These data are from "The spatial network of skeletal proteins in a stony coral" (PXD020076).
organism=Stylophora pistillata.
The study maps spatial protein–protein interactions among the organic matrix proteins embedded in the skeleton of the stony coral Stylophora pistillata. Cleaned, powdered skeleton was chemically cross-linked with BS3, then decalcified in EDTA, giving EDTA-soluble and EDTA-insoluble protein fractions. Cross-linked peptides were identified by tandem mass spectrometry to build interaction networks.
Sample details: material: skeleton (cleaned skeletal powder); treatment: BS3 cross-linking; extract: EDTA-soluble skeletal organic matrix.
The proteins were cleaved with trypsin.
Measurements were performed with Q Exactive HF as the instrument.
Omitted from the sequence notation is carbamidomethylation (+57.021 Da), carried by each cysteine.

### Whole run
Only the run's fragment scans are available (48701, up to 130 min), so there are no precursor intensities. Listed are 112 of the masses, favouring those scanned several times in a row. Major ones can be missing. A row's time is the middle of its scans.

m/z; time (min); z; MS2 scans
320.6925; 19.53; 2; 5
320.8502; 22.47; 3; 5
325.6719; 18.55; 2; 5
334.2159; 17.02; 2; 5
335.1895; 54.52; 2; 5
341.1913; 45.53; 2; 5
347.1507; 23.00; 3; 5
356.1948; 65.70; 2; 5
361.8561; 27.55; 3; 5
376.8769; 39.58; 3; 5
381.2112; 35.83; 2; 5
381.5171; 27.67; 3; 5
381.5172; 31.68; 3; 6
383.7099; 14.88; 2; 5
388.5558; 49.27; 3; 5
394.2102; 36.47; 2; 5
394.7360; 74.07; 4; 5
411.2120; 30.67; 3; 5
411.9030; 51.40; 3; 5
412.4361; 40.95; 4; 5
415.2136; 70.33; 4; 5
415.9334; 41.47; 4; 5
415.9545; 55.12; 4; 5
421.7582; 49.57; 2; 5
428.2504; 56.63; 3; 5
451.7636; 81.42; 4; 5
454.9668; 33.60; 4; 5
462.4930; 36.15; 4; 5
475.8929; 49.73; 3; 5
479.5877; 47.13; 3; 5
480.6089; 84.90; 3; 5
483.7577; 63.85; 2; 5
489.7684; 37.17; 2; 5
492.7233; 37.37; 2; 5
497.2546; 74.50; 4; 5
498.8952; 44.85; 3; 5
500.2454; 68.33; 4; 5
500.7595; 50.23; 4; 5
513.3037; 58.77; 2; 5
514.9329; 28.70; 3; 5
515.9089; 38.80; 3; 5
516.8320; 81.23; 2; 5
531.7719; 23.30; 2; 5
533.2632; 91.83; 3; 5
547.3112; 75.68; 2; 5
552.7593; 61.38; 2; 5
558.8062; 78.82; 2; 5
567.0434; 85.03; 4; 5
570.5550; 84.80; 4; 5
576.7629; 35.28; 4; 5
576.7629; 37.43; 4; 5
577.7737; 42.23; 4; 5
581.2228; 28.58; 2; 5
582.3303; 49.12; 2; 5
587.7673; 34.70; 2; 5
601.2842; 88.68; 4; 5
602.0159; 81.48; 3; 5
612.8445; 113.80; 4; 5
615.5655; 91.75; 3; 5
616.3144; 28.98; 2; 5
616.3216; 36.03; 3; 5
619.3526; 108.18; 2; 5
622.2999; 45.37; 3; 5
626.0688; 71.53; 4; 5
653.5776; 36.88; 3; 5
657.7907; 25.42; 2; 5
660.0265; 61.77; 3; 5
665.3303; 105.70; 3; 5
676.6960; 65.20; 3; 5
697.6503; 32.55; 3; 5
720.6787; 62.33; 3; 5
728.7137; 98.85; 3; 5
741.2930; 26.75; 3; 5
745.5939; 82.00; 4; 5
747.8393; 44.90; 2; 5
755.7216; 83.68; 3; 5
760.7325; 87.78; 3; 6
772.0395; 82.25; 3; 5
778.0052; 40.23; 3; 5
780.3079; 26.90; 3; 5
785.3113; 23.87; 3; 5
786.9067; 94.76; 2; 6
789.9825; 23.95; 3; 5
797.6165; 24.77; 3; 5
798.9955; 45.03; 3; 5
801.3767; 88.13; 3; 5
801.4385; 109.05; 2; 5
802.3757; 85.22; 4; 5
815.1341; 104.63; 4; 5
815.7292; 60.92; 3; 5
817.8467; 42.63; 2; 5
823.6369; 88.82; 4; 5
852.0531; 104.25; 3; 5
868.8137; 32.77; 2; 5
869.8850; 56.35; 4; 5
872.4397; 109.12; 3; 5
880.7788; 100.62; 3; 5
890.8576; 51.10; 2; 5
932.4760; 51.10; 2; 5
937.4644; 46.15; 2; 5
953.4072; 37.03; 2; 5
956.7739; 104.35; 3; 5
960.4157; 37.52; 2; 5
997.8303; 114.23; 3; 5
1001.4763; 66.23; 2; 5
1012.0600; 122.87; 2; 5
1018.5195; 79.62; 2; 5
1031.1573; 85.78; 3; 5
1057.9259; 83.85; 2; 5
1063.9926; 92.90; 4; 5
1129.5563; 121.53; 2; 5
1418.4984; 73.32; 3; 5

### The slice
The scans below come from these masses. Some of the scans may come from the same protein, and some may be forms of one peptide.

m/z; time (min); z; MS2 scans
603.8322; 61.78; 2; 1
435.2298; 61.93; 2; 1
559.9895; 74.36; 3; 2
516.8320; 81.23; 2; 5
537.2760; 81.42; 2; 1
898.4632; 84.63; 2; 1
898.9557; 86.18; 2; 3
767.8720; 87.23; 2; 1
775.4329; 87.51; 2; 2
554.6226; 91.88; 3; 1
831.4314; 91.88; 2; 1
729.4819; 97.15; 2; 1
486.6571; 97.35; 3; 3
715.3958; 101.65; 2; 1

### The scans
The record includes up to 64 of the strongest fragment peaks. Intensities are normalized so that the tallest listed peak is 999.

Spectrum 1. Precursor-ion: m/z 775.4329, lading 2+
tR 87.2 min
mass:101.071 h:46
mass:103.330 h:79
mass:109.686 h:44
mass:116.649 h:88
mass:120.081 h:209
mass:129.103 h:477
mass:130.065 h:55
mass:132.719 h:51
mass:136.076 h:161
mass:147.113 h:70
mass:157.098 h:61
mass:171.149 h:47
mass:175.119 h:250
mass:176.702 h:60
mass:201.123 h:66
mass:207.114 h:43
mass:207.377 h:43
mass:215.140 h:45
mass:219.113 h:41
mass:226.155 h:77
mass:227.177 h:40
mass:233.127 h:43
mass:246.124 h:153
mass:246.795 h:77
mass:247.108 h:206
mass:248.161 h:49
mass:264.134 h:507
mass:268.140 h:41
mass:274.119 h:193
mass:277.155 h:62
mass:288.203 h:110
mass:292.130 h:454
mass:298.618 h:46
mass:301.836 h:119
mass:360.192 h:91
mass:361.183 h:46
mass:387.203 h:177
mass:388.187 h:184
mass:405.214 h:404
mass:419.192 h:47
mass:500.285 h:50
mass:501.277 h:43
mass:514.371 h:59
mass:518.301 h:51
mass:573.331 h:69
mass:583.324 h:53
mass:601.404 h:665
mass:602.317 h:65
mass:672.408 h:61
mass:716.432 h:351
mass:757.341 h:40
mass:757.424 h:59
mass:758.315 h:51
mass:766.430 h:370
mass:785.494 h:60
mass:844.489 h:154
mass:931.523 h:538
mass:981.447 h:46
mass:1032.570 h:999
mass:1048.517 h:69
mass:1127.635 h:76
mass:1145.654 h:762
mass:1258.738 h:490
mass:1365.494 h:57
Ranking:
1. QYILTSQN[Deamidated]SLIIR: firm, 99%
Protein: MAM domain-containing glycosylphosphatidylinositol anchor protein 2 (Mdga2, A0A2B4RYV0)
Peak identities:
mass:101.071 h:46 ion:a1
mass:103.330 h:79 ion:unknown
mass:109.686 h:44 ion:unknown
mass:116.649 h:88 ion:unknown
mass:120.081 h:209 ion:unknown
mass:129.103 h:477 ion:unknown
mass:130.065 h:55 ion:unknown
mass:132.719 h:51 ion:unknown
mass:136.076 h:161 ion:Imm-Y
mass:147.113 h:70 ion:unknown
mass:157.098 h:61 ion:unknown
mass:171.149 h:47 ion:unknown
mass:175.119 h:250 ion:y1
mass:176.702 h:60 ion:unknown
mass:201.123 h:66 ion:int. SL
mass:207.114 h:43 ion:unknown
mass:207.377 h:43 ion:unknown
mass:215.140 h:45 ion:int. LT
mass:219.113 h:41 ion:unknown
mass:226.155 h:77 ion:unknown
mass:227.177 h:40 ion:int. IL
mass:233.127 h:43 ion:unknown
mass:246.124 h:153 ion:unknown
mass:246.795 h:77 ion:unknown
mass:247.108 h:206 ion:unknown
mass:248.161 h:49 ion:unknown
mass:264.134 h:507 ion:a2
mass:268.140 h:41 ion:unknown
mass:274.119 h:193 ion:b2-H2O
mass:277.155 h:62 ion:int. YI
mass:288.203 h:110 ion:y2
mass:292.130 h:454 ion:b2
mass:298.618 h:46 ion:unknown
mass:301.836 h:119 ion:unknown
mass:360.192 h:91 ion:unknown
mass:361.183 h:46 ion:unknown
mass:387.203 h:177 ion:b3-H2O
mass:388.187 h:184 ion:b3-NH3
mass:405.214 h:404 ion:b3
mass:419.192 h:47 ion:unknown
mass:500.285 h:50 ion:b4-H2O
mass:501.277 h:43 ion:unknown
mass:514.371 h:59 ion:y4
mass:518.301 h:51 ion:b4
mass:573.331 h:69 ion:y10++
mass:583.324 h:53 ion:unknown
mass:601.404 h:665 ion:y5
mass:602.317 h:65 ion:b5-NH3
mass:672.408 h:61 ion:unknown
mass:716.432 h:351 ion:y6
mass:757.341 h:40 ion:unknown
mass:757.424 h:59 ion:unknown
mass:758.315 h:51 ion:unknown
mass:766.430 h:370 ion:prec-H2O++
mass:785.494 h:60 ion:unknown
mass:844.489 h:154 ion:y7
mass:931.523 h:538 ion:y8
mass:981.447 h:46 ion:unknown
mass:1032.570 h:999 ion:y9
mass:1048.517 h:69 ion:unknown
mass:1127.635 h:76 ion:y10-H2O
mass:1145.654 h:762 ion:y10
mass:1258.738 h:490 ion:y11
mass:1365.494 h:57 ion:unknown

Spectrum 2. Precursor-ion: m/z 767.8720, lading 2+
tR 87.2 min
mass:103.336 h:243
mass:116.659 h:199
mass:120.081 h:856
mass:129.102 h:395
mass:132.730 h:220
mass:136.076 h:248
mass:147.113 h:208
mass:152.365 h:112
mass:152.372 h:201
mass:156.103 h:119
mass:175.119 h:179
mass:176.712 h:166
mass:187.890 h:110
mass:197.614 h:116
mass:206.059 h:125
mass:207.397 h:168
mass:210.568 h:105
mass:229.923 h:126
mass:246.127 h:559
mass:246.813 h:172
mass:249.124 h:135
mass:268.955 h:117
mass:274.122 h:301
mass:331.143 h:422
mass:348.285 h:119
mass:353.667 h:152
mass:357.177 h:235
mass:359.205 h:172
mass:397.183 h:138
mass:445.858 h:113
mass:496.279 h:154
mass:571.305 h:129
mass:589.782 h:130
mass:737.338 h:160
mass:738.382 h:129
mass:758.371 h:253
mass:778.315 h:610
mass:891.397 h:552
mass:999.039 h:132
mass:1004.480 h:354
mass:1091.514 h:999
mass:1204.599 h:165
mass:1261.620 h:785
Ranking:
1. CIGLSILGSCDSPR: firm, 99%
Protein: Metalloendopeptidase (nas-14, A0A2B4SJS0)
Peak identities:
mass:103.336 h:243 ion:unknown
mass:116.659 h:199 ion:unknown
mass:120.081 h:856 ion:unknown
mass:129.102 h:395 ion:unknown
mass:132.730 h:220 ion:unknown
mass:136.076 h:248 ion:unknown
mass:147.113 h:208 ion:unknown
mass:152.365 h:112 ion:unknown
mass:152.372 h:201 ion:unknown
mass:156.103 h:119 ion:unknown
mass:175.119 h:179 ion:y1
mass:176.712 h:166 ion:unknown
mass:187.890 h:110 ion:unknown
mass:197.614 h:116 ion:unknown
mass:206.059 h:125 ion:unknown
mass:207.397 h:168 ion:unknown
mass:210.568 h:105 ion:unknown
mass:229.923 h:126 ion:unknown
mass:246.127 h:559 ion:a2
mass:246.813 h:172 ion:unknown
mass:249.124 h:135 ion:unknown
mass:268.955 h:117 ion:unknown
mass:274.122 h:301 ion:b2
mass:331.143 h:422 ion:b3
mass:348.285 h:119 ion:unknown
mass:353.667 h:152 ion:unknown
mass:357.177 h:235 ion:unknown
mass:359.205 h:172 ion:y3
mass:397.183 h:138 ion:unknown
mass:445.858 h:113 ion:unknown
mass:496.279 h:154 ion:unknown
mass:571.305 h:129 ion:unknown
mass:589.782 h:130 ion:unknown
mass:737.338 h:160 ion:unknown
mass:738.382 h:129 ion:unknown
mass:758.371 h:253 ion:unknown
mass:778.315 h:610 ion:y7
mass:891.397 h:552 ion:y8
mass:999.039 h:132 ion:unknown
mass:1004.480 h:354 ion:y9
mass:1091.514 h:999 ion:y10
mass:1204.599 h:165 ion:y11
mass:1261.620 h:785 ion:y12

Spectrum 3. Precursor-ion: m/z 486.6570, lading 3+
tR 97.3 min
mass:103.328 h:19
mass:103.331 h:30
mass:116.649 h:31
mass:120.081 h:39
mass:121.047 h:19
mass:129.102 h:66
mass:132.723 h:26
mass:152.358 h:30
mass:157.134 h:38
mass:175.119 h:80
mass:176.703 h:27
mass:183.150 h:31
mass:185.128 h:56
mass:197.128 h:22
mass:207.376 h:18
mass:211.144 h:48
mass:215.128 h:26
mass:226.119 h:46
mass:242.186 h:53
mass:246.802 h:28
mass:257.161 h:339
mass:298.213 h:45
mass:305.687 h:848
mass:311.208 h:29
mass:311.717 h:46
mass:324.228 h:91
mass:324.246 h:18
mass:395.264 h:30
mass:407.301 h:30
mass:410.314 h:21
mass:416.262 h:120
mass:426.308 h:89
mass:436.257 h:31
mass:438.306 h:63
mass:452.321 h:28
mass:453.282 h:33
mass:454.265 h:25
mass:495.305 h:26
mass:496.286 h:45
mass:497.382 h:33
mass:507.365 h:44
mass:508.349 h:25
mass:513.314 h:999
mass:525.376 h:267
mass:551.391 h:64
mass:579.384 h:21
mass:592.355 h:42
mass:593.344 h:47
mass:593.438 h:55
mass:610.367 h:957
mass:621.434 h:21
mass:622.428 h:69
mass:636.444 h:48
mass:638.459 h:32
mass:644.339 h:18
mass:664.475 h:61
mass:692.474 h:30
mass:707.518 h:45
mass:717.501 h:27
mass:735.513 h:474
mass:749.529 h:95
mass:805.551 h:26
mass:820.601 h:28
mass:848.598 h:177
Ranking:
1. ALLKVPLIPPGALR: firm, 99%
Protein: Uncharacterized protein (AWC38_SpisGene19252, A0A2B4RH34)
Peak identities:
mass:103.328 h:19 ion:unknown
mass:103.331 h:30 ion:unknown
mass:116.649 h:31 ion:unknown
mass:120.081 h:39 ion:unknown
mass:121.047 h:19 ion:unknown
mass:129.102 h:66 ion:unknown
mass:132.723 h:26 ion:unknown
mass:152.358 h:30 ion:unknown
mass:157.134 h:38 ion:a2
mass:175.119 h:80 ion:y1
mass:176.703 h:27 ion:unknown
mass:183.150 h:31 ion:int. PL-CO
mass:185.128 h:56 ion:b2
mass:197.128 h:22 ion:int. VP
mass:207.376 h:18 ion:unknown
mass:211.144 h:48 ion:int. PL
mass:215.128 h:26 ion:unknown
mass:226.119 h:46 ion:int. PGA
mass:242.186 h:53 ion:int. LK
mass:246.802 h:28 ion:unknown
mass:257.161 h:339 ion:y5++
mass:298.213 h:45 ion:b3
mass:305.687 h:848 ion:y6++
mass:311.208 h:29 ion:unknown
mass:311.717 h:46 ion:b6++
mass:324.228 h:91 ion:int. PLI
mass:324.246 h:18 ion:unknown
mass:395.264 h:30 ion:unknown
mass:407.301 h:30 ion:unknown
mass:410.314 h:21 ion:unknown
mass:416.262 h:120 ion:y4
mass:426.308 h:89 ion:b4
mass:436.257 h:31 ion:int. PPGAL
mass:438.306 h:63 ion:int. LKVP
mass:452.321 h:28 ion:unknown
mass:453.282 h:33 ion:unknown
mass:454.265 h:25 ion:unknown
mass:495.305 h:26 ion:unknown
mass:496.286 h:45 ion:y5-NH3
mass:497.382 h:33 ion:a5
mass:507.365 h:44 ion:b5-H2O
mass:508.349 h:25 ion:b5-NH3
mass:513.314 h:999 ion:y5
mass:525.376 h:267 ion:b5
mass:551.391 h:64 ion:unknown
mass:579.384 h:21 ion:unknown
mass:592.355 h:42 ion:unknown
mass:593.344 h:47 ion:y6-NH3
mass:593.438 h:55 ion:unknown
mass:610.367 h:957 ion:y6
mass:621.434 h:21 ion:unknown
mass:622.428 h:69 ion:b6
mass:636.444 h:48 ion:unknown
mass:638.459 h:32 ion:unknown
mass:644.339 h:18 ion:unknown
mass:664.475 h:61 ion:unknown
mass:692.474 h:30 ion:unknown
mass:707.518 h:45 ion:a7
mass:717.501 h:27 ion:b7-H2O
mass:735.513 h:474 ion:b7
mass:749.529 h:95 ion:unknown
mass:805.551 h:26 ion:unknown
mass:820.601 h:28 ion:a8
mass:848.598 h:177 ion:b8

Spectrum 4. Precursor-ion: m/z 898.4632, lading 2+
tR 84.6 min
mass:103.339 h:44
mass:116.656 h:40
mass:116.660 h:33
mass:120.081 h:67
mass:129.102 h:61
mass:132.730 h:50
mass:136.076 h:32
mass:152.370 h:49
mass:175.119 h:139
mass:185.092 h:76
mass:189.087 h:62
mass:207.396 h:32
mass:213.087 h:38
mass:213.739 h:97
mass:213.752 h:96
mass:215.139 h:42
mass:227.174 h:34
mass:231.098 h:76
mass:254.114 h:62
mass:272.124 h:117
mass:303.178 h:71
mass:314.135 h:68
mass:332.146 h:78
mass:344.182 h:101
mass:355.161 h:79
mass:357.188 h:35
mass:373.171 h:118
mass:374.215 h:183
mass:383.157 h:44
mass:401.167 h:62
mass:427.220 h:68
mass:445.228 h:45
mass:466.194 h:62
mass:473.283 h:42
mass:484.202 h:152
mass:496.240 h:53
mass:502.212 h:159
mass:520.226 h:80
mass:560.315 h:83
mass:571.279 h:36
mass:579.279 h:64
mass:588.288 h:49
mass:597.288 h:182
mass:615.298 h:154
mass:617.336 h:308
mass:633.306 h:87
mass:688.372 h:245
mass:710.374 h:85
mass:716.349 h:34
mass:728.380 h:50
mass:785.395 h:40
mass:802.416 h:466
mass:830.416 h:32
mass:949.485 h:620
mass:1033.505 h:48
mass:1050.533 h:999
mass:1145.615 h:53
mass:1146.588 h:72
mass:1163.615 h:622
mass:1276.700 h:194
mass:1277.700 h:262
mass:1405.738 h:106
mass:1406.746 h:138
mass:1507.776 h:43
Ranking:
1. TSTTELLTFNAGSVAQR: firm, 99%
Protein: Uncharacterized protein (AWC38_SpisGene19252, A0A2B4RH34)
Peak identities:
mass:103.339 h:44 ion:unknown
mass:116.656 h:40 ion:unknown
mass:116.660 h:33 ion:unknown
mass:120.081 h:67 ion:Imm-F
mass:129.102 h:61 ion:unknown
mass:132.730 h:50 ion:unknown
mass:136.076 h:32 ion:unknown
mass:152.370 h:49 ion:unknown
mass:175.119 h:139 ion:y1
mass:185.092 h:76 ion:unknown
mass:189.087 h:62 ion:b2
mass:207.396 h:32 ion:unknown
mass:213.087 h:38 ion:int. TE-H2O
mass:213.739 h:97 ion:unknown
mass:213.752 h:96 ion:unknown
mass:215.139 h:42 ion:int. LT
mass:227.174 h:34 ion:int. LL
mass:231.098 h:76 ion:int. TE
mass:254.114 h:62 ion:unknown
mass:272.124 h:117 ion:b3-H2O
mass:303.178 h:71 ion:y2
mass:314.135 h:68 ion:int. TTE-H2O
mass:332.146 h:78 ion:int. TTE
mass:344.182 h:101 ion:int. TEL
mass:355.161 h:79 ion:unknown
mass:357.188 h:35 ion:y3-NH3
mass:373.171 h:118 ion:b4-H2O
mass:374.215 h:183 ion:y3
mass:383.157 h:44 ion:unknown
mass:401.167 h:62 ion:unknown
mass:427.220 h:68 ion:unknown
mass:445.228 h:45 ion:int. TTEL
mass:466.194 h:62 ion:unknown
mass:473.283 h:42 ion:y4
mass:484.202 h:152 ion:unknown
mass:496.240 h:53 ion:unknown
mass:502.212 h:159 ion:b5-H2O
mass:520.226 h:80 ion:b5
mass:560.315 h:83 ion:y5
mass:571.279 h:36 ion:unknown
mass:579.279 h:64 ion:unknown
mass:588.288 h:49 ion:unknown
mass:597.288 h:182 ion:unknown
mass:615.298 h:154 ion:b6-H2O
mass:617.336 h:308 ion:y6
mass:633.306 h:87 ion:b6
mass:688.372 h:245 ion:y7
mass:710.374 h:85 ion:unknown
mass:716.349 h:34 ion:unknown
mass:728.380 h:50 ion:b7-H2O
mass:785.395 h:40 ion:y8-NH3
mass:802.416 h:466 ion:y8
mass:830.416 h:32 ion:unknown
mass:949.485 h:620 ion:y9
mass:1033.505 h:48 ion:y10-NH3
mass:1050.533 h:999 ion:y10
mass:1145.615 h:53 ion:y11-H2O
mass:1146.588 h:72 ion:y11-NH3
mass:1163.615 h:622 ion:y11
mass:1276.700 h:194 ion:y12
mass:1277.700 h:262 ion:y12 13C
mass:1405.738 h:106 ion:y13
mass:1406.746 h:138 ion:y13 13C
mass:1507.776 h:43 ion:unknown

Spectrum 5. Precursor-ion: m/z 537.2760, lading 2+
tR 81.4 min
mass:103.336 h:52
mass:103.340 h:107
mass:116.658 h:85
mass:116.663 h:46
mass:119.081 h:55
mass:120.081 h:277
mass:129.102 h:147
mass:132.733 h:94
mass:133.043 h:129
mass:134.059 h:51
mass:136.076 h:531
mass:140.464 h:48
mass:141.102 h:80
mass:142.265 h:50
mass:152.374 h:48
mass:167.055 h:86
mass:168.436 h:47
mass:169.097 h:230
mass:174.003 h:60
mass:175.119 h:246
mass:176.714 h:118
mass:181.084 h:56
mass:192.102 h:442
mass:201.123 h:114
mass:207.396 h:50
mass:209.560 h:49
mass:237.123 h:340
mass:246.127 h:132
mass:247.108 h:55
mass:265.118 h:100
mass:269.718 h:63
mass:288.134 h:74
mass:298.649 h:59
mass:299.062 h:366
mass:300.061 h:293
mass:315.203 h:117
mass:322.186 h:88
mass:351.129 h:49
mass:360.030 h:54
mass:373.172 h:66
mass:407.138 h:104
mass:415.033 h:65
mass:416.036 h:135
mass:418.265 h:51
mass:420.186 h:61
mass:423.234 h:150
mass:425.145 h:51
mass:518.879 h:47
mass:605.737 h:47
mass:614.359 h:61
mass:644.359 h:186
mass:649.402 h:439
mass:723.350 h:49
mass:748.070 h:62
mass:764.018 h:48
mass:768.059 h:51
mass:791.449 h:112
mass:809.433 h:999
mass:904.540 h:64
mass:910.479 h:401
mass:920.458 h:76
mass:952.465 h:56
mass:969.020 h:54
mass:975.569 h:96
Ranking:
1. YTCLLTFR: firm, 99%
Protein: MAM domain-containing glycosylphosphatidylinositol anchor protein 2 (Mdga2, A0A2B4RYV0)
Peak identities:
mass:103.336 h:52 ion:unknown
mass:103.340 h:107 ion:unknown
mass:116.658 h:85 ion:unknown
mass:116.663 h:46 ion:unknown
mass:119.081 h:55 ion:unknown
mass:120.081 h:277 ion:Imm-F
mass:129.102 h:147 ion:unknown
mass:132.733 h:94 ion:unknown
mass:133.043 h:129 ion:Imm-C(cam)
mass:134.059 h:51 ion:unknown
mass:136.076 h:531 ion:Imm-Y
mass:140.464 h:48 ion:unknown
mass:141.102 h:80 ion:unknown
mass:142.265 h:50 ion:unknown
mass:152.374 h:48 ion:unknown
mass:167.055 h:86 ion:unknown
mass:168.436 h:47 ion:unknown
mass:169.097 h:230 ion:unknown
mass:174.003 h:60 ion:unknown
mass:175.119 h:246 ion:y1
mass:176.714 h:118 ion:unknown
mass:181.084 h:56 ion:unknown
mass:192.102 h:442 ion:unknown
mass:201.123 h:114 ion:unknown
mass:207.396 h:50 ion:unknown
mass:209.560 h:49 ion:unknown
mass:237.123 h:340 ion:a2
mass:246.127 h:132 ion:unknown
mass:247.108 h:55 ion:b2-H2O
mass:265.118 h:100 ion:b2
mass:269.718 h:63 ion:unknown
mass:288.134 h:74 ion:unknown
mass:298.649 h:59 ion:unknown
mass:299.062 h:366 ion:unknown
mass:300.061 h:293 ion:unknown
mass:315.203 h:117 ion:unknown
mass:322.186 h:88 ion:y2
mass:351.129 h:49 ion:unknown
mass:360.030 h:54 ion:unknown
mass:373.172 h:66 ion:unknown
mass:407.138 h:104 ion:b3-H2O
mass:415.033 h:65 ion:unknown
mass:416.036 h:135 ion:unknown
mass:418.265 h:51 ion:unknown
mass:420.186 h:61 ion:unknown
mass:423.234 h:150 ion:y3
mass:425.145 h:51 ion:b3
mass:518.879 h:47 ion:unknown
mass:605.737 h:47 ion:unknown
mass:614.359 h:61 ion:unknown
mass:644.359 h:186 ion:unknown
mass:649.402 h:439 ion:y5
mass:723.350 h:49 ion:unknown
mass:748.070 h:62 ion:unknown
mass:764.018 h:48 ion:unknown
mass:768.059 h:51 ion:unknown
mass:791.449 h:112 ion:unknown
mass:809.433 h:999 ion:y6
mass:904.540 h:64 ion:unknown
mass:910.479 h:401 ion:y7
mass:920.458 h:76 ion:unknown
mass:952.465 h:56 ion:unknown
mass:969.020 h:54 ion:unknown
mass:975.569 h:96 ion:unknown

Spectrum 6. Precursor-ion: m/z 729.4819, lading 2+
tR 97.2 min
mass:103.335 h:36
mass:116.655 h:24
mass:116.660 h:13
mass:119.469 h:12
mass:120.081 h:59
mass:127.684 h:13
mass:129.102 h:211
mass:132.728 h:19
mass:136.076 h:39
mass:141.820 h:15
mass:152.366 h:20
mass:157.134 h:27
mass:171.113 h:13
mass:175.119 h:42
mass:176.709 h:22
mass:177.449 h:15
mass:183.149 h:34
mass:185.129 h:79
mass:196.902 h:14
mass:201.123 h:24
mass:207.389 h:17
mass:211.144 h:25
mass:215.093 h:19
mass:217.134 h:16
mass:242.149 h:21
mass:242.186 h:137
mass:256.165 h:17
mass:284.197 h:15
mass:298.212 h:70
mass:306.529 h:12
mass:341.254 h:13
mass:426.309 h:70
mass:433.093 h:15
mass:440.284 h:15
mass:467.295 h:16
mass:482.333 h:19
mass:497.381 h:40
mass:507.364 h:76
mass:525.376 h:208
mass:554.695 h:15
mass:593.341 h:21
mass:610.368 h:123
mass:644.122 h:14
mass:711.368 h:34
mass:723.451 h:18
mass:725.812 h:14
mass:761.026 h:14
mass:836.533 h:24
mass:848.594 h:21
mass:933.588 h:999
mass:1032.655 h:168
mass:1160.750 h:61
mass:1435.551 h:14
Same neutral mass as scan 3, in a different charge state and at about the same time. Recurring here: scan 3's b2, b3, b4, b5, b8, y1 and y6.
Ranking:
1. ALLKVPLIPPGALR: firm, 99%
Protein: Uncharacterized protein (AWC38_SpisGene19252, A0A2B4RH34)
Peak identities:
mass:103.335 h:36 ion:unknown
mass:116.655 h:24 ion:unknown
mass:116.660 h:13 ion:unknown
mass:119.469 h:12 ion:unknown
mass:120.081 h:59 ion:unknown
mass:127.684 h:13 ion:unknown
mass:129.102 h:211 ion:unknown
mass:132.728 h:19 ion:unknown
mass:136.076 h:39 ion:unknown
mass:141.820 h:15 ion:unknown
mass:152.366 h:20 ion:unknown
mass:157.134 h:27 ion:a2
mass:171.113 h:13 ion:unknown
mass:175.119 h:42 ion:y1
mass:176.709 h:22 ion:unknown
mass:177.449 h:15 ion:unknown
mass:183.149 h:34 ion:int. PL-CO
mass:185.129 h:79 ion:b2
mass:196.902 h:14 ion:unknown
mass:201.123 h:24 ion:unknown
mass:207.389 h:17 ion:unknown
mass:211.144 h:25 ion:int. PL
mass:215.093 h:19 ion:unknown
mass:217.134 h:16 ion:unknown
mass:242.149 h:21 ion:int. GAL
mass:242.186 h:137 ion:int. LK
mass:256.165 h:17 ion:unknown
mass:284.197 h:15 ion:unknown
mass:298.212 h:70 ion:b3
mass:306.529 h:12 ion:unknown
mass:341.254 h:13 ion:int. LKV
mass:426.309 h:70 ion:b4
mass:433.093 h:15 ion:unknown
mass:440.284 h:15 ion:unknown
mass:467.295 h:16 ion:y9++
mass:482.333 h:19 ion:unknown
mass:497.381 h:40 ion:a5
mass:507.364 h:76 ion:b5-H2O
mass:525.376 h:208 ion:b5
mass:554.695 h:15 ion:unknown
mass:593.341 h:21 ion:y6-NH3
mass:610.368 h:123 ion:y6
mass:644.122 h:14 ion:unknown
mass:711.368 h:34 ion:unknown
mass:723.451 h:18 ion:y7
mass:725.812 h:14 ion:unknown
mass:761.026 h:14 ion:unknown
mass:836.533 h:24 ion:y8
mass:848.594 h:21 ion:b8
mass:933.588 h:999 ion:y9
mass:1032.655 h:168 ion:y10
mass:1160.750 h:61 ion:y11
mass:1435.551 h:14 ion:unknown

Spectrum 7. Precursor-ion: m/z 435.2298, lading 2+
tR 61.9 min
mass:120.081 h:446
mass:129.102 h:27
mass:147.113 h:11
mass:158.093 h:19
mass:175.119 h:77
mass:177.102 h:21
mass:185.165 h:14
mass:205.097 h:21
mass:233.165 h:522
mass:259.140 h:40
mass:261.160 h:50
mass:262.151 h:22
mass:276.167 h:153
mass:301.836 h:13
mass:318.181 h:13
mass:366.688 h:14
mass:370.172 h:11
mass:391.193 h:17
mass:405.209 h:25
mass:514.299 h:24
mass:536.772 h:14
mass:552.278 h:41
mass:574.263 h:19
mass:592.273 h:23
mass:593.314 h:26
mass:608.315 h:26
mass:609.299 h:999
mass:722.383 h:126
Ranking:
1. FIGFQ[Deamidated]TR: firm, 99%
Protein: Uncharacterized protein (AWC38_SpisGene19252, A0A2B4RH34)
Peak identities:
mass:120.081 h:446 ion:Imm-F
mass:129.102 h:27 ion:unknown
mass:147.113 h:11 ion:unknown
mass:158.093 h:19 ion:y1-NH3
mass:175.119 h:77 ion:y1
mass:177.102 h:21 ion:int. GF-CO
mass:185.165 h:14 ion:unknown
mass:205.097 h:21 ion:int. GF
mass:233.165 h:522 ion:a2
mass:259.140 h:40 ion:y2-NH3
mass:261.160 h:50 ion:b2
mass:262.151 h:22 ion:unknown
mass:276.167 h:153 ion:y2
mass:301.836 h:13 ion:unknown
mass:318.181 h:13 ion:b3
mass:366.688 h:14 ion:unknown
mass:370.172 h:11 ion:unknown
mass:391.193 h:17 ion:unknown
mass:405.209 h:25 ion:y3
mass:514.299 h:24 ion:unknown
mass:536.772 h:14 ion:unknown
mass:552.278 h:41 ion:y4
mass:574.263 h:19 ion:unknown
mass:592.273 h:23 ion:y5-NH3
mass:593.314 h:26 ion:unknown
mass:608.315 h:26 ion:unknown
mass:609.299 h:999 ion:y5
mass:722.383 h:126 ion:y6

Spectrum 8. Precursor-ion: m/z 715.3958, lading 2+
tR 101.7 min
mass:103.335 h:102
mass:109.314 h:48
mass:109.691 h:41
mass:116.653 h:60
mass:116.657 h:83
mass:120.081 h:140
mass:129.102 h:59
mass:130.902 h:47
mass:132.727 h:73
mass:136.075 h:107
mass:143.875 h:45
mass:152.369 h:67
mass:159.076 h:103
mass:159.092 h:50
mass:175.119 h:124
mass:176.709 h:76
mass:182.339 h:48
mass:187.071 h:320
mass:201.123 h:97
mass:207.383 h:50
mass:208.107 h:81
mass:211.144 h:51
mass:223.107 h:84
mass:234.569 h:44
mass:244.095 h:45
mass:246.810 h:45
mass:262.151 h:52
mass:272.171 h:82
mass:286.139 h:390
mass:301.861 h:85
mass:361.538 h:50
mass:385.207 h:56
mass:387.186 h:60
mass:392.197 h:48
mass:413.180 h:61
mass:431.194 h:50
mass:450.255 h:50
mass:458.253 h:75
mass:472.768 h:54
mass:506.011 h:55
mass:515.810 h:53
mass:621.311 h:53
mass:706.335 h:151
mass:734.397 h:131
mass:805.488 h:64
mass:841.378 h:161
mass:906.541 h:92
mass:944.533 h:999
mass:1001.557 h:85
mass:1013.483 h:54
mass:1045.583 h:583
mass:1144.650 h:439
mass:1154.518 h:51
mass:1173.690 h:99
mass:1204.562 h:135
Ranking:
1. DAVVTPILYWPR: firm, 99%
Protein: Metalloendopeptidase (nas-14, A0A2B4SJS0)
Peak identities:
mass:103.335 h:102 ion:unknown
mass:109.314 h:48 ion:unknown
mass:109.691 h:41 ion:unknown
mass:116.653 h:60 ion:unknown
mass:116.657 h:83 ion:unknown
mass:120.081 h:140 ion:unknown
mass:129.102 h:59 ion:unknown
mass:130.902 h:47 ion:unknown
mass:132.727 h:73 ion:unknown
mass:136.075 h:107 ion:Imm-Y
mass:143.875 h:45 ion:unknown
mass:152.369 h:67 ion:unknown
mass:159.076 h:103 ion:a2
mass:159.092 h:50 ion:Imm-W
mass:175.119 h:124 ion:y1
mass:176.709 h:76 ion:unknown
mass:182.339 h:48 ion:unknown
mass:187.071 h:320 ion:b2
mass:201.123 h:97 ion:int. VT
mass:207.383 h:50 ion:unknown
mass:208.107 h:81 ion:unknown
mass:211.144 h:51 ion:int. PI
mass:223.107 h:84 ion:unknown
mass:234.569 h:44 ion:unknown
mass:244.095 h:45 ion:unknown
mass:246.810 h:45 ion:unknown
mass:262.151 h:52 ion:unknown
mass:272.171 h:82 ion:y2
mass:286.139 h:390 ion:b3
mass:301.861 h:85 ion:unknown
mass:361.538 h:50 ion:unknown
mass:385.207 h:56 ion:b4
mass:387.186 h:60 ion:unknown
mass:392.197 h:48 ion:unknown
mass:413.180 h:61 ion:unknown
mass:431.194 h:50 ion:unknown
mass:450.255 h:50 ion:unknown
mass:458.253 h:75 ion:y3
mass:472.768 h:54 ion:y7++
mass:506.011 h:55 ion:unknown
mass:515.810 h:53 ion:unknown
mass:621.311 h:53 ion:y4
mass:706.335 h:151 ion:unknown
mass:734.397 h:131 ion:y5
mass:805.488 h:64 ion:unknown
mass:841.378 h:161 ion:unknown
mass:906.541 h:92 ion:unknown
mass:944.533 h:999 ion:y7
mass:1001.557 h:85 ion:unknown
mass:1013.483 h:54 ion:unknown
mass:1045.583 h:583 ion:y8
mass:1144.650 h:439 ion:y9
mass:1154.518 h:51 ion:unknown
mass:1173.690 h:99 ion:unknown
mass:1204.562 h:135 ion:unknown

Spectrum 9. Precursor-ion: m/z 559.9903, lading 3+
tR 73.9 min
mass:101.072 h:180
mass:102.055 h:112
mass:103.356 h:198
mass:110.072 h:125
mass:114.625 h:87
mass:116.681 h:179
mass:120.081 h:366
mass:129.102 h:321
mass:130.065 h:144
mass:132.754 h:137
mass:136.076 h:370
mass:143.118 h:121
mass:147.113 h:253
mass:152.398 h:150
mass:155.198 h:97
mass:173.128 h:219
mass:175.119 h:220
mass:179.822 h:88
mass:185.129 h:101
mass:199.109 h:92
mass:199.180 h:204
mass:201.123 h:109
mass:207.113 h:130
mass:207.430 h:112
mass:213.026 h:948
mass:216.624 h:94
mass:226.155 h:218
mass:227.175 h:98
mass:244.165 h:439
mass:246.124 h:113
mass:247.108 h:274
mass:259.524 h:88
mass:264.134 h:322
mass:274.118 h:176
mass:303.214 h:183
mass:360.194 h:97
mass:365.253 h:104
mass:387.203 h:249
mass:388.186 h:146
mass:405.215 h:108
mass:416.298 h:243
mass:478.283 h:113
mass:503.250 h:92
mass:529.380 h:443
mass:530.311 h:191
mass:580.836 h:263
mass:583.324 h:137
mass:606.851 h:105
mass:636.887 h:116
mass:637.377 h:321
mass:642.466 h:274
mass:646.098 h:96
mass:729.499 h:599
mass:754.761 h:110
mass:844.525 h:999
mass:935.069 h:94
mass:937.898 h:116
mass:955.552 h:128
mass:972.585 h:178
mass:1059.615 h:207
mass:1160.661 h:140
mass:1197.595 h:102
Relative to scan 1, the neutral mass is about 128.10 Da heavier. The peaks in common include scan 1's b3. Shifted by that mass: scan 1's y1 to 303.214 (y2 here), y2 to 416.298 (y3 here), y4 to 642.466 (y5 here), y5 to 729.499 (y6 here), y6 to 844.525 (y7 here).
Ranking:
1. QYILTSQN[Deamidated]SLIIRK: firm, 99%
Protein: MAM domain-containing glycosylphosphatidylinositol anchor protein 2 (Mdga2, A0A2B4RYV0)
Peak identities:
mass:101.072 h:180 ion:a1
mass:102.055 h:112 ion:unknown
mass:103.356 h:198 ion:unknown
mass:110.072 h:125 ion:unknown
mass:114.625 h:87 ion:unknown
mass:116.681 h:179 ion:unknown
mass:120.081 h:366 ion:unknown
mass:129.102 h:321 ion:y1-H2O
mass:130.065 h:144 ion:unknown
mass:132.754 h:137 ion:unknown
mass:136.076 h:370 ion:Imm-Y
mass:143.118 h:121 ion:unknown
mass:147.113 h:253 ion:y1
mass:152.398 h:150 ion:unknown
mass:155.198 h:97 ion:unknown
mass:173.128 h:219 ion:int. SL-CO
mass:175.119 h:220 ion:unknown
mass:179.822 h:88 ion:unknown
mass:185.129 h:101 ion:unknown
mass:199.109 h:92 ion:unknown
mass:199.180 h:204 ion:int. IL-CO
mass:201.123 h:109 ion:int. SL
mass:207.113 h:130 ion:unknown
mass:207.430 h:112 ion:unknown
mass:213.026 h:948 ion:unknown
mass:216.624 h:94 ion:unknown
mass:226.155 h:218 ion:unknown
mass:227.175 h:98 ion:int. IL
mass:244.165 h:439 ion:unknown
mass:246.124 h:113 ion:unknown
mass:247.108 h:274 ion:unknown
mass:259.524 h:88 ion:unknown
mass:264.134 h:322 ion:a2
mass:274.118 h:176 ion:b2-H2O
mass:303.214 h:183 ion:y2
mass:360.194 h:97 ion:unknown
mass:365.253 h:104 ion:y6++
mass:387.203 h:249 ion:b3-H2O
mass:388.186 h:146 ion:b3-NH3
mass:405.215 h:108 ion:b3
mass:416.298 h:243 ion:y3
mass:478.283 h:113 ion:y8-NH3++
mass:503.250 h:92 ion:unknown
mass:529.380 h:443 ion:y4
mass:530.311 h:191 ion:y9++
mass:580.836 h:263 ion:y10++
mass:583.324 h:137 ion:unknown
mass:606.851 h:105 ion:unknown
mass:636.887 h:116 ion:unknown
mass:637.377 h:321 ion:y11++
mass:642.466 h:274 ion:y5
mass:646.098 h:96 ion:unknown
mass:729.499 h:599 ion:y6
mass:754.761 h:110 ion:unknown
mass:844.525 h:999 ion:y7
mass:935.069 h:94 ion:unknown
mass:937.898 h:116 ion:unknown
mass:955.552 h:128 ion:y8-NH3
mass:972.585 h:178 ion:y8
mass:1059.615 h:207 ion:y9
mass:1160.661 h:140 ion:y10
mass:1197.595 h:102 ion:unknown

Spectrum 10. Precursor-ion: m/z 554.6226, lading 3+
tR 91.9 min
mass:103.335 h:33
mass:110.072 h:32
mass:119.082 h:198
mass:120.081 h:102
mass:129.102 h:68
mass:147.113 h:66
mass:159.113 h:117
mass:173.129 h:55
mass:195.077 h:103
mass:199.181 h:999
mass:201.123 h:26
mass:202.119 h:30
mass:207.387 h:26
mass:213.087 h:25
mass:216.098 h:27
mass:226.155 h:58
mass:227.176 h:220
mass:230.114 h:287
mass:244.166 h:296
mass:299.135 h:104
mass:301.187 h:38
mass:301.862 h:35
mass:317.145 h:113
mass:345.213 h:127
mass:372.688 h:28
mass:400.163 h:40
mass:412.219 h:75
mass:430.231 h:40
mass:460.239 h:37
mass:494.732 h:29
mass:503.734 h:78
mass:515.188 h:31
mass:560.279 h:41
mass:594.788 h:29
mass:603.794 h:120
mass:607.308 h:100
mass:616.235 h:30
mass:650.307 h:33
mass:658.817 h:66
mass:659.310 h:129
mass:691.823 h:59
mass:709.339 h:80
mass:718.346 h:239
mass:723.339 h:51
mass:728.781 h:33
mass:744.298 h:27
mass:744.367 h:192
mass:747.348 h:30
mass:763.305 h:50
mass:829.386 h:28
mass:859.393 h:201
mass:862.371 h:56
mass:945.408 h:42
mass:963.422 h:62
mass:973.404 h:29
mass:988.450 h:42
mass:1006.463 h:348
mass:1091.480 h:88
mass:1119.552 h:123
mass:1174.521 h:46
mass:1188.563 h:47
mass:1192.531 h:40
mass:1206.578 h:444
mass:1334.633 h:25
Ranking:
1. LITQSLFDHFDTPK: fair, 75%
2. none of these: speculative, 25%
Peak identities:
mass:103.335 h:33 ion:unknown
mass:110.072 h:32 ion:Imm-H
mass:119.082 h:198 ion:unknown
mass:120.081 h:102 ion:Imm-F
mass:129.102 h:68 ion:y1-H2O
mass:147.113 h:66 ion:y1
mass:159.113 h:117 ion:unknown
mass:173.129 h:55 ion:int. SL-CO
mass:195.077 h:103 ion:unknown
mass:199.181 h:999 ion:a2
mass:201.123 h:26 ion:int. SL
mass:202.119 h:30 ion:int. TQ-CO
mass:207.387 h:26 ion:unknown
mass:213.087 h:25 ion:unknown
mass:216.098 h:27 ion:int. QS
mass:226.155 h:58 ion:y2-H2O
mass:227.176 h:220 ion:b2
mass:230.114 h:287 ion:int. TQ
mass:244.166 h:296 ion:y2
mass:299.135 h:104 ion:int. TQS-H2O
mass:301.187 h:38 ion:unknown
mass:301.862 h:35 ion:unknown
mass:317.145 h:113 ion:int. TQS
mass:345.213 h:127 ion:y3
mass:372.688 h:28 ion:y6++
mass:400.163 h:40 ion:int. FDH
mass:412.219 h:75 ion:unknown
mass:430.231 h:40 ion:int. ITQS
mass:460.239 h:37 ion:y4
mass:494.732 h:29 ion:y8-H2O++
mass:503.734 h:78 ion:y8++
mass:515.188 h:31 ion:int. DHFD
mass:560.279 h:41 ion:y9++
mass:594.788 h:29 ion:y10-H2O++
mass:603.794 h:120 ion:y10++
mass:607.308 h:100 ion:y5
mass:616.235 h:30 ion:unknown
mass:650.307 h:33 ion:unknown
mass:658.817 h:66 ion:y11-H2O++
mass:659.310 h:129 ion:y11-NH3++
mass:691.823 h:59 ion:unknown
mass:709.339 h:80 ion:y12-H2O++
mass:718.346 h:239 ion:y12++
mass:723.339 h:51 ion:unknown
mass:728.781 h:33 ion:unknown
mass:744.298 h:27 ion:unknown
mass:744.367 h:192 ion:y6
mass:747.348 h:30 ion:unknown
mass:763.305 h:50 ion:unknown
mass:829.386 h:28 ion:unknown
mass:859.393 h:201 ion:y7
mass:862.371 h:56 ion:unknown
mass:945.408 h:42 ion:unknown
mass:963.422 h:62 ion:unknown
mass:973.404 h:29 ion:unknown
mass:988.450 h:42 ion:y8-H2O
mass:1006.463 h:348 ion:y8
mass:1091.480 h:88 ion:unknown
mass:1119.552 h:123 ion:y9
mass:1174.521 h:46 ion:unknown
mass:1188.563 h:47 ion:y10-H2O
mass:1192.531 h:40 ion:unknown
mass:1206.578 h:444 ion:y10
mass:1334.633 h:25 ion:y11

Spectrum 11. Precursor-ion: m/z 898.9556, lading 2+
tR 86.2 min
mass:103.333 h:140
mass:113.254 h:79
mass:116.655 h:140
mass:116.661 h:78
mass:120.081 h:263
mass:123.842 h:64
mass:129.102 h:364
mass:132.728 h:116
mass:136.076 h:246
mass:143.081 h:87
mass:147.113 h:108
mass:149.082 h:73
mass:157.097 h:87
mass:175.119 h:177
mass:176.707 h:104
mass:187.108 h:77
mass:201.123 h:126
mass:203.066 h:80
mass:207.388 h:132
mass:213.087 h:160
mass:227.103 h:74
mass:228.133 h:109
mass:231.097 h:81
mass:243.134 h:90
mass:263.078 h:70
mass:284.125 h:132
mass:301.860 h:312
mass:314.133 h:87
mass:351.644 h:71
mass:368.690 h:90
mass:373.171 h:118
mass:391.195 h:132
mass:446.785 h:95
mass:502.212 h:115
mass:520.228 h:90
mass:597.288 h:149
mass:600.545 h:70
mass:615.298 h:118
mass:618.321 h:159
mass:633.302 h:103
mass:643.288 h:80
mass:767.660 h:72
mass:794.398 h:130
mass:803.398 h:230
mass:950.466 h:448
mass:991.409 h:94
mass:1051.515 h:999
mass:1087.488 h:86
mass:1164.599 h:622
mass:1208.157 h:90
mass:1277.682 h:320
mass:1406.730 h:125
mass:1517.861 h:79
Compared with scan 4, the neutral mass is about 0.98 Da heavier. The peaks in common include scan 4's b5, b6 and y1. Shifted by that mass: scan 4's y6 to 618.321, y8 to 803.398, y9 to 950.466, y10 to 1051.515, y11 to 1164.599.
Ranking:
1. TSTTELLTFNAGSVAQ[Deamidated]R: good, 90%
Protein: Uncharacterized protein (AWC38_SpisGene19252, A0A2B4RH34)
Peak identities:
mass:103.333 h:140 ion:unknown
mass:113.254 h:79 ion:unknown
mass:116.655 h:140 ion:unknown
mass:116.661 h:78 ion:unknown
mass:120.081 h:263 ion:Imm-F
mass:123.842 h:64 ion:unknown
mass:129.102 h:364 ion:unknown
mass:132.728 h:116 ion:unknown
mass:136.076 h:246 ion:unknown
mass:143.081 h:87 ion:unknown
mass:147.113 h:108 ion:unknown
mass:149.082 h:73 ion:unknown
mass:157.097 h:87 ion:unknown
mass:175.119 h:177 ion:y1
mass:176.707 h:104 ion:unknown
mass:187.108 h:77 ion:int. SV
mass:201.123 h:126 ion:unknown
mass:203.066 h:80 ion:unknown
mass:207.388 h:132 ion:unknown
mass:213.087 h:160 ion:int. TE-H2O
mass:227.103 h:74 ion:unknown
mass:228.133 h:109 ion:unknown
mass:231.097 h:81 ion:int. TE
mass:243.134 h:90 ion:int. EL
mass:263.078 h:70 ion:unknown
mass:284.125 h:132 ion:unknown
mass:301.860 h:312 ion:unknown
mass:314.133 h:87 ion:unknown
mass:351.644 h:71 ion:unknown
mass:368.690 h:90 ion:unknown
mass:373.171 h:118 ion:b4-H2O
mass:391.195 h:132 ion:unknown
mass:446.785 h:95 ion:unknown
mass:502.212 h:115 ion:b5-H2O
mass:520.228 h:90 ion:b5
mass:597.288 h:149 ion:unknown
mass:600.545 h:70 ion:unknown
mass:615.298 h:118 ion:b6-H2O
mass:618.321 h:159 ion:y6
mass:633.302 h:103 ion:b6
mass:643.288 h:80 ion:unknown
mass:767.660 h:72 ion:unknown
mass:794.398 h:130 ion:unknown
mass:803.398 h:230 ion:y8
mass:950.466 h:448 ion:y9
mass:991.409 h:94 ion:unknown
mass:1051.515 h:999 ion:y10
mass:1087.488 h:86 ion:unknown
mass:1164.599 h:622 ion:y11
mass:1208.157 h:90 ion:unknown
mass:1277.682 h:320 ion:y12
mass:1406.730 h:125 ion:y13
mass:1517.861 h:79 ion:unknown

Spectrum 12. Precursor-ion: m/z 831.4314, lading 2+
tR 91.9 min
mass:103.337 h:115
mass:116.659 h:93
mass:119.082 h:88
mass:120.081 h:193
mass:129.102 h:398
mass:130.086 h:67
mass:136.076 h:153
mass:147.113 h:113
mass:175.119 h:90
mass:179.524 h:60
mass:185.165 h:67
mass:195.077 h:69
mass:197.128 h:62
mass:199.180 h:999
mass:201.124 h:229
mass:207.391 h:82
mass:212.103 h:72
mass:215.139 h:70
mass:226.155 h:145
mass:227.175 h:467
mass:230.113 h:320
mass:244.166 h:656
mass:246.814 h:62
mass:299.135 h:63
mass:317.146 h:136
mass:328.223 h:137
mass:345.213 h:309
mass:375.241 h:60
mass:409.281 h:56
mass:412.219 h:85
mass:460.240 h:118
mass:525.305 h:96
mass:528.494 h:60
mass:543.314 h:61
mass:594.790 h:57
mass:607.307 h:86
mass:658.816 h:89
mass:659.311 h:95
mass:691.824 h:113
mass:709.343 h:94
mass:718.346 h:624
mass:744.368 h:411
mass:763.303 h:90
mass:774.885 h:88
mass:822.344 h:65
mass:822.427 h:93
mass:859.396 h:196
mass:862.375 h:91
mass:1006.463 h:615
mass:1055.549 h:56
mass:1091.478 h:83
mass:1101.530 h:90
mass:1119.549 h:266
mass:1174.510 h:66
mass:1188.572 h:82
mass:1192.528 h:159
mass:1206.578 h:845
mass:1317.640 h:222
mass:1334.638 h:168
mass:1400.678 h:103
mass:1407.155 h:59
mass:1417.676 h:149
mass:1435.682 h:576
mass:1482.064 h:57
Ranking:
1. LITQSLFDHFDTPK: fair, 75%
2. none of these: speculative, 25%
Peak identities:
mass:103.337 h:115 ion:unknown
mass:116.659 h:93 ion:unknown
mass:119.082 h:88 ion:unknown
mass:120.081 h:193 ion:Imm-F
mass:129.102 h:398 ion:y1-H2O
mass:130.086 h:67 ion:y1-NH3
mass:136.076 h:153 ion:unknown
mass:147.113 h:113 ion:y1
mass:175.119 h:90 ion:unknown
mass:179.524 h:60 ion:unknown
mass:185.165 h:67 ion:unknown
mass:195.077 h:69 ion:unknown
mass:197.128 h:62 ion:int. IT-H2O
mass:199.180 h:999 ion:a2
mass:201.124 h:229 ion:int. SL
mass:207.391 h:82 ion:unknown
mass:212.103 h:72 ion:int. TQ-H2O
mass:215.139 h:70 ion:int. IT
mass:226.155 h:145 ion:y2-H2O
mass:227.175 h:467 ion:b2
mass:230.113 h:320 ion:int. TQ
mass:244.166 h:656 ion:y2
mass:246.814 h:62 ion:unknown
mass:299.135 h:63 ion:int. TQS-H2O
mass:317.146 h:136 ion:int. TQS
mass:328.223 h:137 ion:b3
mass:345.213 h:309 ion:y3
mass:375.241 h:60 ion:unknown
mass:409.281 h:56 ion:unknown
mass:412.219 h:85 ion:unknown
mass:460.240 h:118 ion:y4
mass:525.305 h:96 ion:b5-H2O
mass:528.494 h:60 ion:unknown
mass:543.314 h:61 ion:b5
mass:594.790 h:57 ion:y10-H2O++
mass:607.307 h:86 ion:y5
mass:658.816 h:89 ion:y11-H2O++
mass:659.311 h:95 ion:y11-NH3++
mass:691.824 h:113 ion:unknown
mass:709.343 h:94 ion:y12-H2O++
mass:718.346 h:624 ion:y12++
mass:744.368 h:411 ion:y6
mass:763.303 h:90 ion:unknown
mass:774.885 h:88 ion:y13++
mass:822.344 h:65 ion:unknown
mass:822.427 h:93 ion:prec-H2O++
mass:859.396 h:196 ion:y7
mass:862.375 h:91 ion:unknown
mass:1006.463 h:615 ion:y8
mass:1055.549 h:56 ion:b9
mass:1091.478 h:83 ion:unknown
mass:1101.530 h:90 ion:y9-H2O
mass:1119.549 h:266 ion:y9
mass:1174.510 h:66 ion:unknown
mass:1188.572 h:82 ion:y10-H2O
mass:1192.528 h:159 ion:unknown
mass:1206.578 h:845 ion:y10
mass:1317.640 h:222 ion:b11
mass:1334.638 h:168 ion:y11
mass:1400.678 h:103 ion:b12-H2O
mass:1407.155 h:59 ion:unknown
mass:1417.676 h:149 ion:y12-H2O
mass:1435.682 h:576 ion:y12
mass:1482.064 h:57 ion:unknown

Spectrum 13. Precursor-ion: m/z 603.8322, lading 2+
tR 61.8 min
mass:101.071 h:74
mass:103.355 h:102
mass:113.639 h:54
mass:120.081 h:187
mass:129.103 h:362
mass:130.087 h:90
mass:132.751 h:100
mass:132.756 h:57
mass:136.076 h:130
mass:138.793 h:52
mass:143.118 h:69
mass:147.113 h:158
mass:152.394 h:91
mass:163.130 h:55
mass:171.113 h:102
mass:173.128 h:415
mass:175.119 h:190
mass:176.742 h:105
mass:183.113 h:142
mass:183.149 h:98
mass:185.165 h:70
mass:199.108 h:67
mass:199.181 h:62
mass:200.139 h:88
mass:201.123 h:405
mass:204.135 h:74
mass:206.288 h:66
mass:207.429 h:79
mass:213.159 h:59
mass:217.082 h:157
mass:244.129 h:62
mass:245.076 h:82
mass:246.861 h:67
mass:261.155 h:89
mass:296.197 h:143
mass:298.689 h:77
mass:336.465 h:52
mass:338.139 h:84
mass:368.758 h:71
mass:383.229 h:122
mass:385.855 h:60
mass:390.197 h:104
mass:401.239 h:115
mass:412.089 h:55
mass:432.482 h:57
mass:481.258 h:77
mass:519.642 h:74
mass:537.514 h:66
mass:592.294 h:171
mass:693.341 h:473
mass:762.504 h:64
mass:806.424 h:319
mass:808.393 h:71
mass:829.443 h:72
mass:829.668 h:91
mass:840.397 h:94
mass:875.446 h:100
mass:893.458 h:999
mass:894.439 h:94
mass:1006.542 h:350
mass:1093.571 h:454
Ranking:
1. ISISLTTTEGGK: fair, 75%
2. none of these: speculative, 25%
Peak identities:
mass:101.071 h:74 ion:unknown
mass:103.355 h:102 ion:unknown
mass:113.639 h:54 ion:unknown
mass:120.081 h:187 ion:unknown
mass:129.103 h:362 ion:y1-H2O
mass:130.087 h:90 ion:y1-NH3
mass:132.751 h:100 ion:unknown
mass:132.756 h:57 ion:unknown
mass:136.076 h:130 ion:unknown
mass:138.793 h:52 ion:unknown
mass:143.118 h:69 ion:unknown
mass:147.113 h:158 ion:y1
mass:152.394 h:91 ion:unknown
mass:163.130 h:55 ion:unknown
mass:171.113 h:102 ion:unknown
mass:173.128 h:415 ion:a2
mass:175.119 h:190 ion:unknown
mass:176.742 h:105 ion:unknown
mass:183.113 h:142 ion:b2-H2O
mass:183.149 h:98 ion:unknown
mass:185.165 h:70 ion:unknown
mass:199.108 h:67 ion:unknown
mass:199.181 h:62 ion:unknown
mass:200.139 h:88 ion:unknown
mass:201.123 h:405 ion:b2
mass:204.135 h:74 ion:y2
mass:206.288 h:66 ion:unknown
mass:207.429 h:79 ion:unknown
mass:213.159 h:59 ion:unknown
mass:217.082 h:157 ion:unknown
mass:244.129 h:62 ion:y3-NH3
mass:245.076 h:82 ion:unknown
mass:246.861 h:67 ion:unknown
mass:261.155 h:89 ion:y3
mass:296.197 h:143 ion:b3-H2O
mass:298.689 h:77 ion:unknown
mass:336.465 h:52 ion:unknown
mass:338.139 h:84 ion:unknown
mass:368.758 h:71 ion:unknown
mass:383.229 h:122 ion:b4-H2O
mass:385.855 h:60 ion:unknown
mass:390.197 h:104 ion:y4
mass:401.239 h:115 ion:b4
mass:412.089 h:55 ion:unknown
mass:432.482 h:57 ion:unknown
mass:481.258 h:77 ion:unknown
mass:519.642 h:74 ion:unknown
mass:537.514 h:66 ion:unknown
mass:592.294 h:171 ion:y6
mass:693.341 h:473 ion:y7
mass:762.504 h:64 ion:unknown
mass:806.424 h:319 ion:y8
mass:808.393 h:71 ion:unknown
mass:829.443 h:72 ion:unknown
mass:829.668 h:91 ion:unknown
mass:840.397 h:94 ion:unknown
mass:875.446 h:100 ion:y9-H2O
mass:893.458 h:999 ion:y9
mass:894.439 h:94 ion:unknown
mass:1006.542 h:350 ion:y10
mass:1093.571 h:454 ion:y11

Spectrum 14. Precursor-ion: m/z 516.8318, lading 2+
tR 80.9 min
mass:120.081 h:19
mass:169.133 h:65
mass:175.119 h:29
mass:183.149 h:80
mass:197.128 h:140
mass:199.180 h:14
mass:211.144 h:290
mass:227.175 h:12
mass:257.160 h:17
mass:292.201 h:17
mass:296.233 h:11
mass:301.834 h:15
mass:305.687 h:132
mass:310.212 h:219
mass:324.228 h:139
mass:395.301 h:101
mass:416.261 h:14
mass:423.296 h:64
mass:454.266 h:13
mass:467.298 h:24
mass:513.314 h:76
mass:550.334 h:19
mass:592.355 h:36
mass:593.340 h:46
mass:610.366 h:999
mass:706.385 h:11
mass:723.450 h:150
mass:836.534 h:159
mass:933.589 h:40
Compared with scan 3, this peptide measures about 425.30 Da lighter. Recurring here: that scan's y1, y4, y5, y5++, y6 and y6++. Moved by the same mass: scan 3's b6 to 197.128 (b2 here), b7 to 310.212 (b3 here), b8 to 423.296 (b4 here).
Ranking:
1. VPLIPPGALR: firm, 99%
Protein: Uncharacterized protein (AWC38_SpisGene19252, A0A2B4RH34)
Peak identities:
mass:120.081 h:19 ion:unknown
mass:169.133 h:65 ion:a2
mass:175.119 h:29 ion:y1
mass:183.149 h:80 ion:int. PL-CO
mass:197.128 h:140 ion:b2
mass:199.180 h:14 ion:int. LI-CO
mass:211.144 h:290 ion:int. PL
mass:227.175 h:12 ion:int. LI
mass:257.160 h:17 ion:y5++
mass:292.201 h:17 ion:b3-H2O
mass:296.233 h:11 ion:unknown
mass:301.834 h:15 ion:unknown
mass:305.687 h:132 ion:y6++
mass:310.212 h:219 ion:b3
mass:324.228 h:139 ion:int. PLI
mass:395.301 h:101 ion:a4
mass:416.261 h:14 ion:y4
mass:423.296 h:64 ion:b4
mass:454.266 h:13 ion:unknown
mass:467.298 h:24 ion:y9++
mass:513.314 h:76 ion:y5
mass:550.334 h:19 ion:unknown
mass:592.355 h:36 ion:unknown
mass:593.340 h:46 ion:y6-NH3
mass:610.366 h:999 ion:y6
mass:706.385 h:11 ion:unknown
mass:723.450 h:150 ion:y7
mass:836.534 h:159 ion:y8
mass:933.589 h:40 ion:y9

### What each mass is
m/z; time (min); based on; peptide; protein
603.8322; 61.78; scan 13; ISISLTTTEGGK (uncertain); -
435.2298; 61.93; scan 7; FIGFQ[Deamidated]TR; Uncharacterized protein (A0A2B4RH34)
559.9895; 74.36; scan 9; QYILTSQN[Deamidated]SLIIRK; Mdga2
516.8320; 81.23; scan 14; VPLIPPGALR; Uncharacterized protein (A0A2B4RH34)
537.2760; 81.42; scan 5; YTCLLTFR; Mdga2
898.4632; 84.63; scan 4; TSTTELLTFNAGSVAQR; Uncharacterized protein (A0A2B4RH34)
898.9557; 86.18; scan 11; TSTTELLTFNAGSVAQ[Deamidated]R; Uncharacterized protein (A0A2B4RH34)
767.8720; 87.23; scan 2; CIGLSILGSCDSPR; nas-14
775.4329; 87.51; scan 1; QYILTSQN[Deamidated]SLIIR; Mdga2
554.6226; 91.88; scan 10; LITQSLFDHFDTPK (uncertain); -
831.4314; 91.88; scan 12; LITQSLFDHFDTPK (uncertain); -
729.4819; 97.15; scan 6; ALLKVPLIPPGALR; Uncharacterized protein (A0A2B4RH34)
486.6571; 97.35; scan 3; ALLKVPLIPPGALR; Uncharacterized protein (A0A2B4RH34)
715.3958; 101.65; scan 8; DAVVTPILYWPR; nas-14

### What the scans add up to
- Scans 1, 5 and 9: 3 peptides of MAM domain-containing glycosylphosphatidylinositol anchor protein 2 (Mdga2, A0A2B4RYV0). These scans cover residues 209-216 and 293-306 of its 460 residues.
- Scans 2 and 8: 2 peptides of Metalloendopeptidase (nas-14, A0A2B4SJS0). These scans cover residues 73-84 and 284-297 of its 334 residues.
- Scans 3, 4, 6, 7, 11 and 14: 4 peptides of Uncharacterized protein (AWC38_SpisGene19252, A0A2B4RH34). These scans cover residues 44-74 and 109-115 of its 222 residues.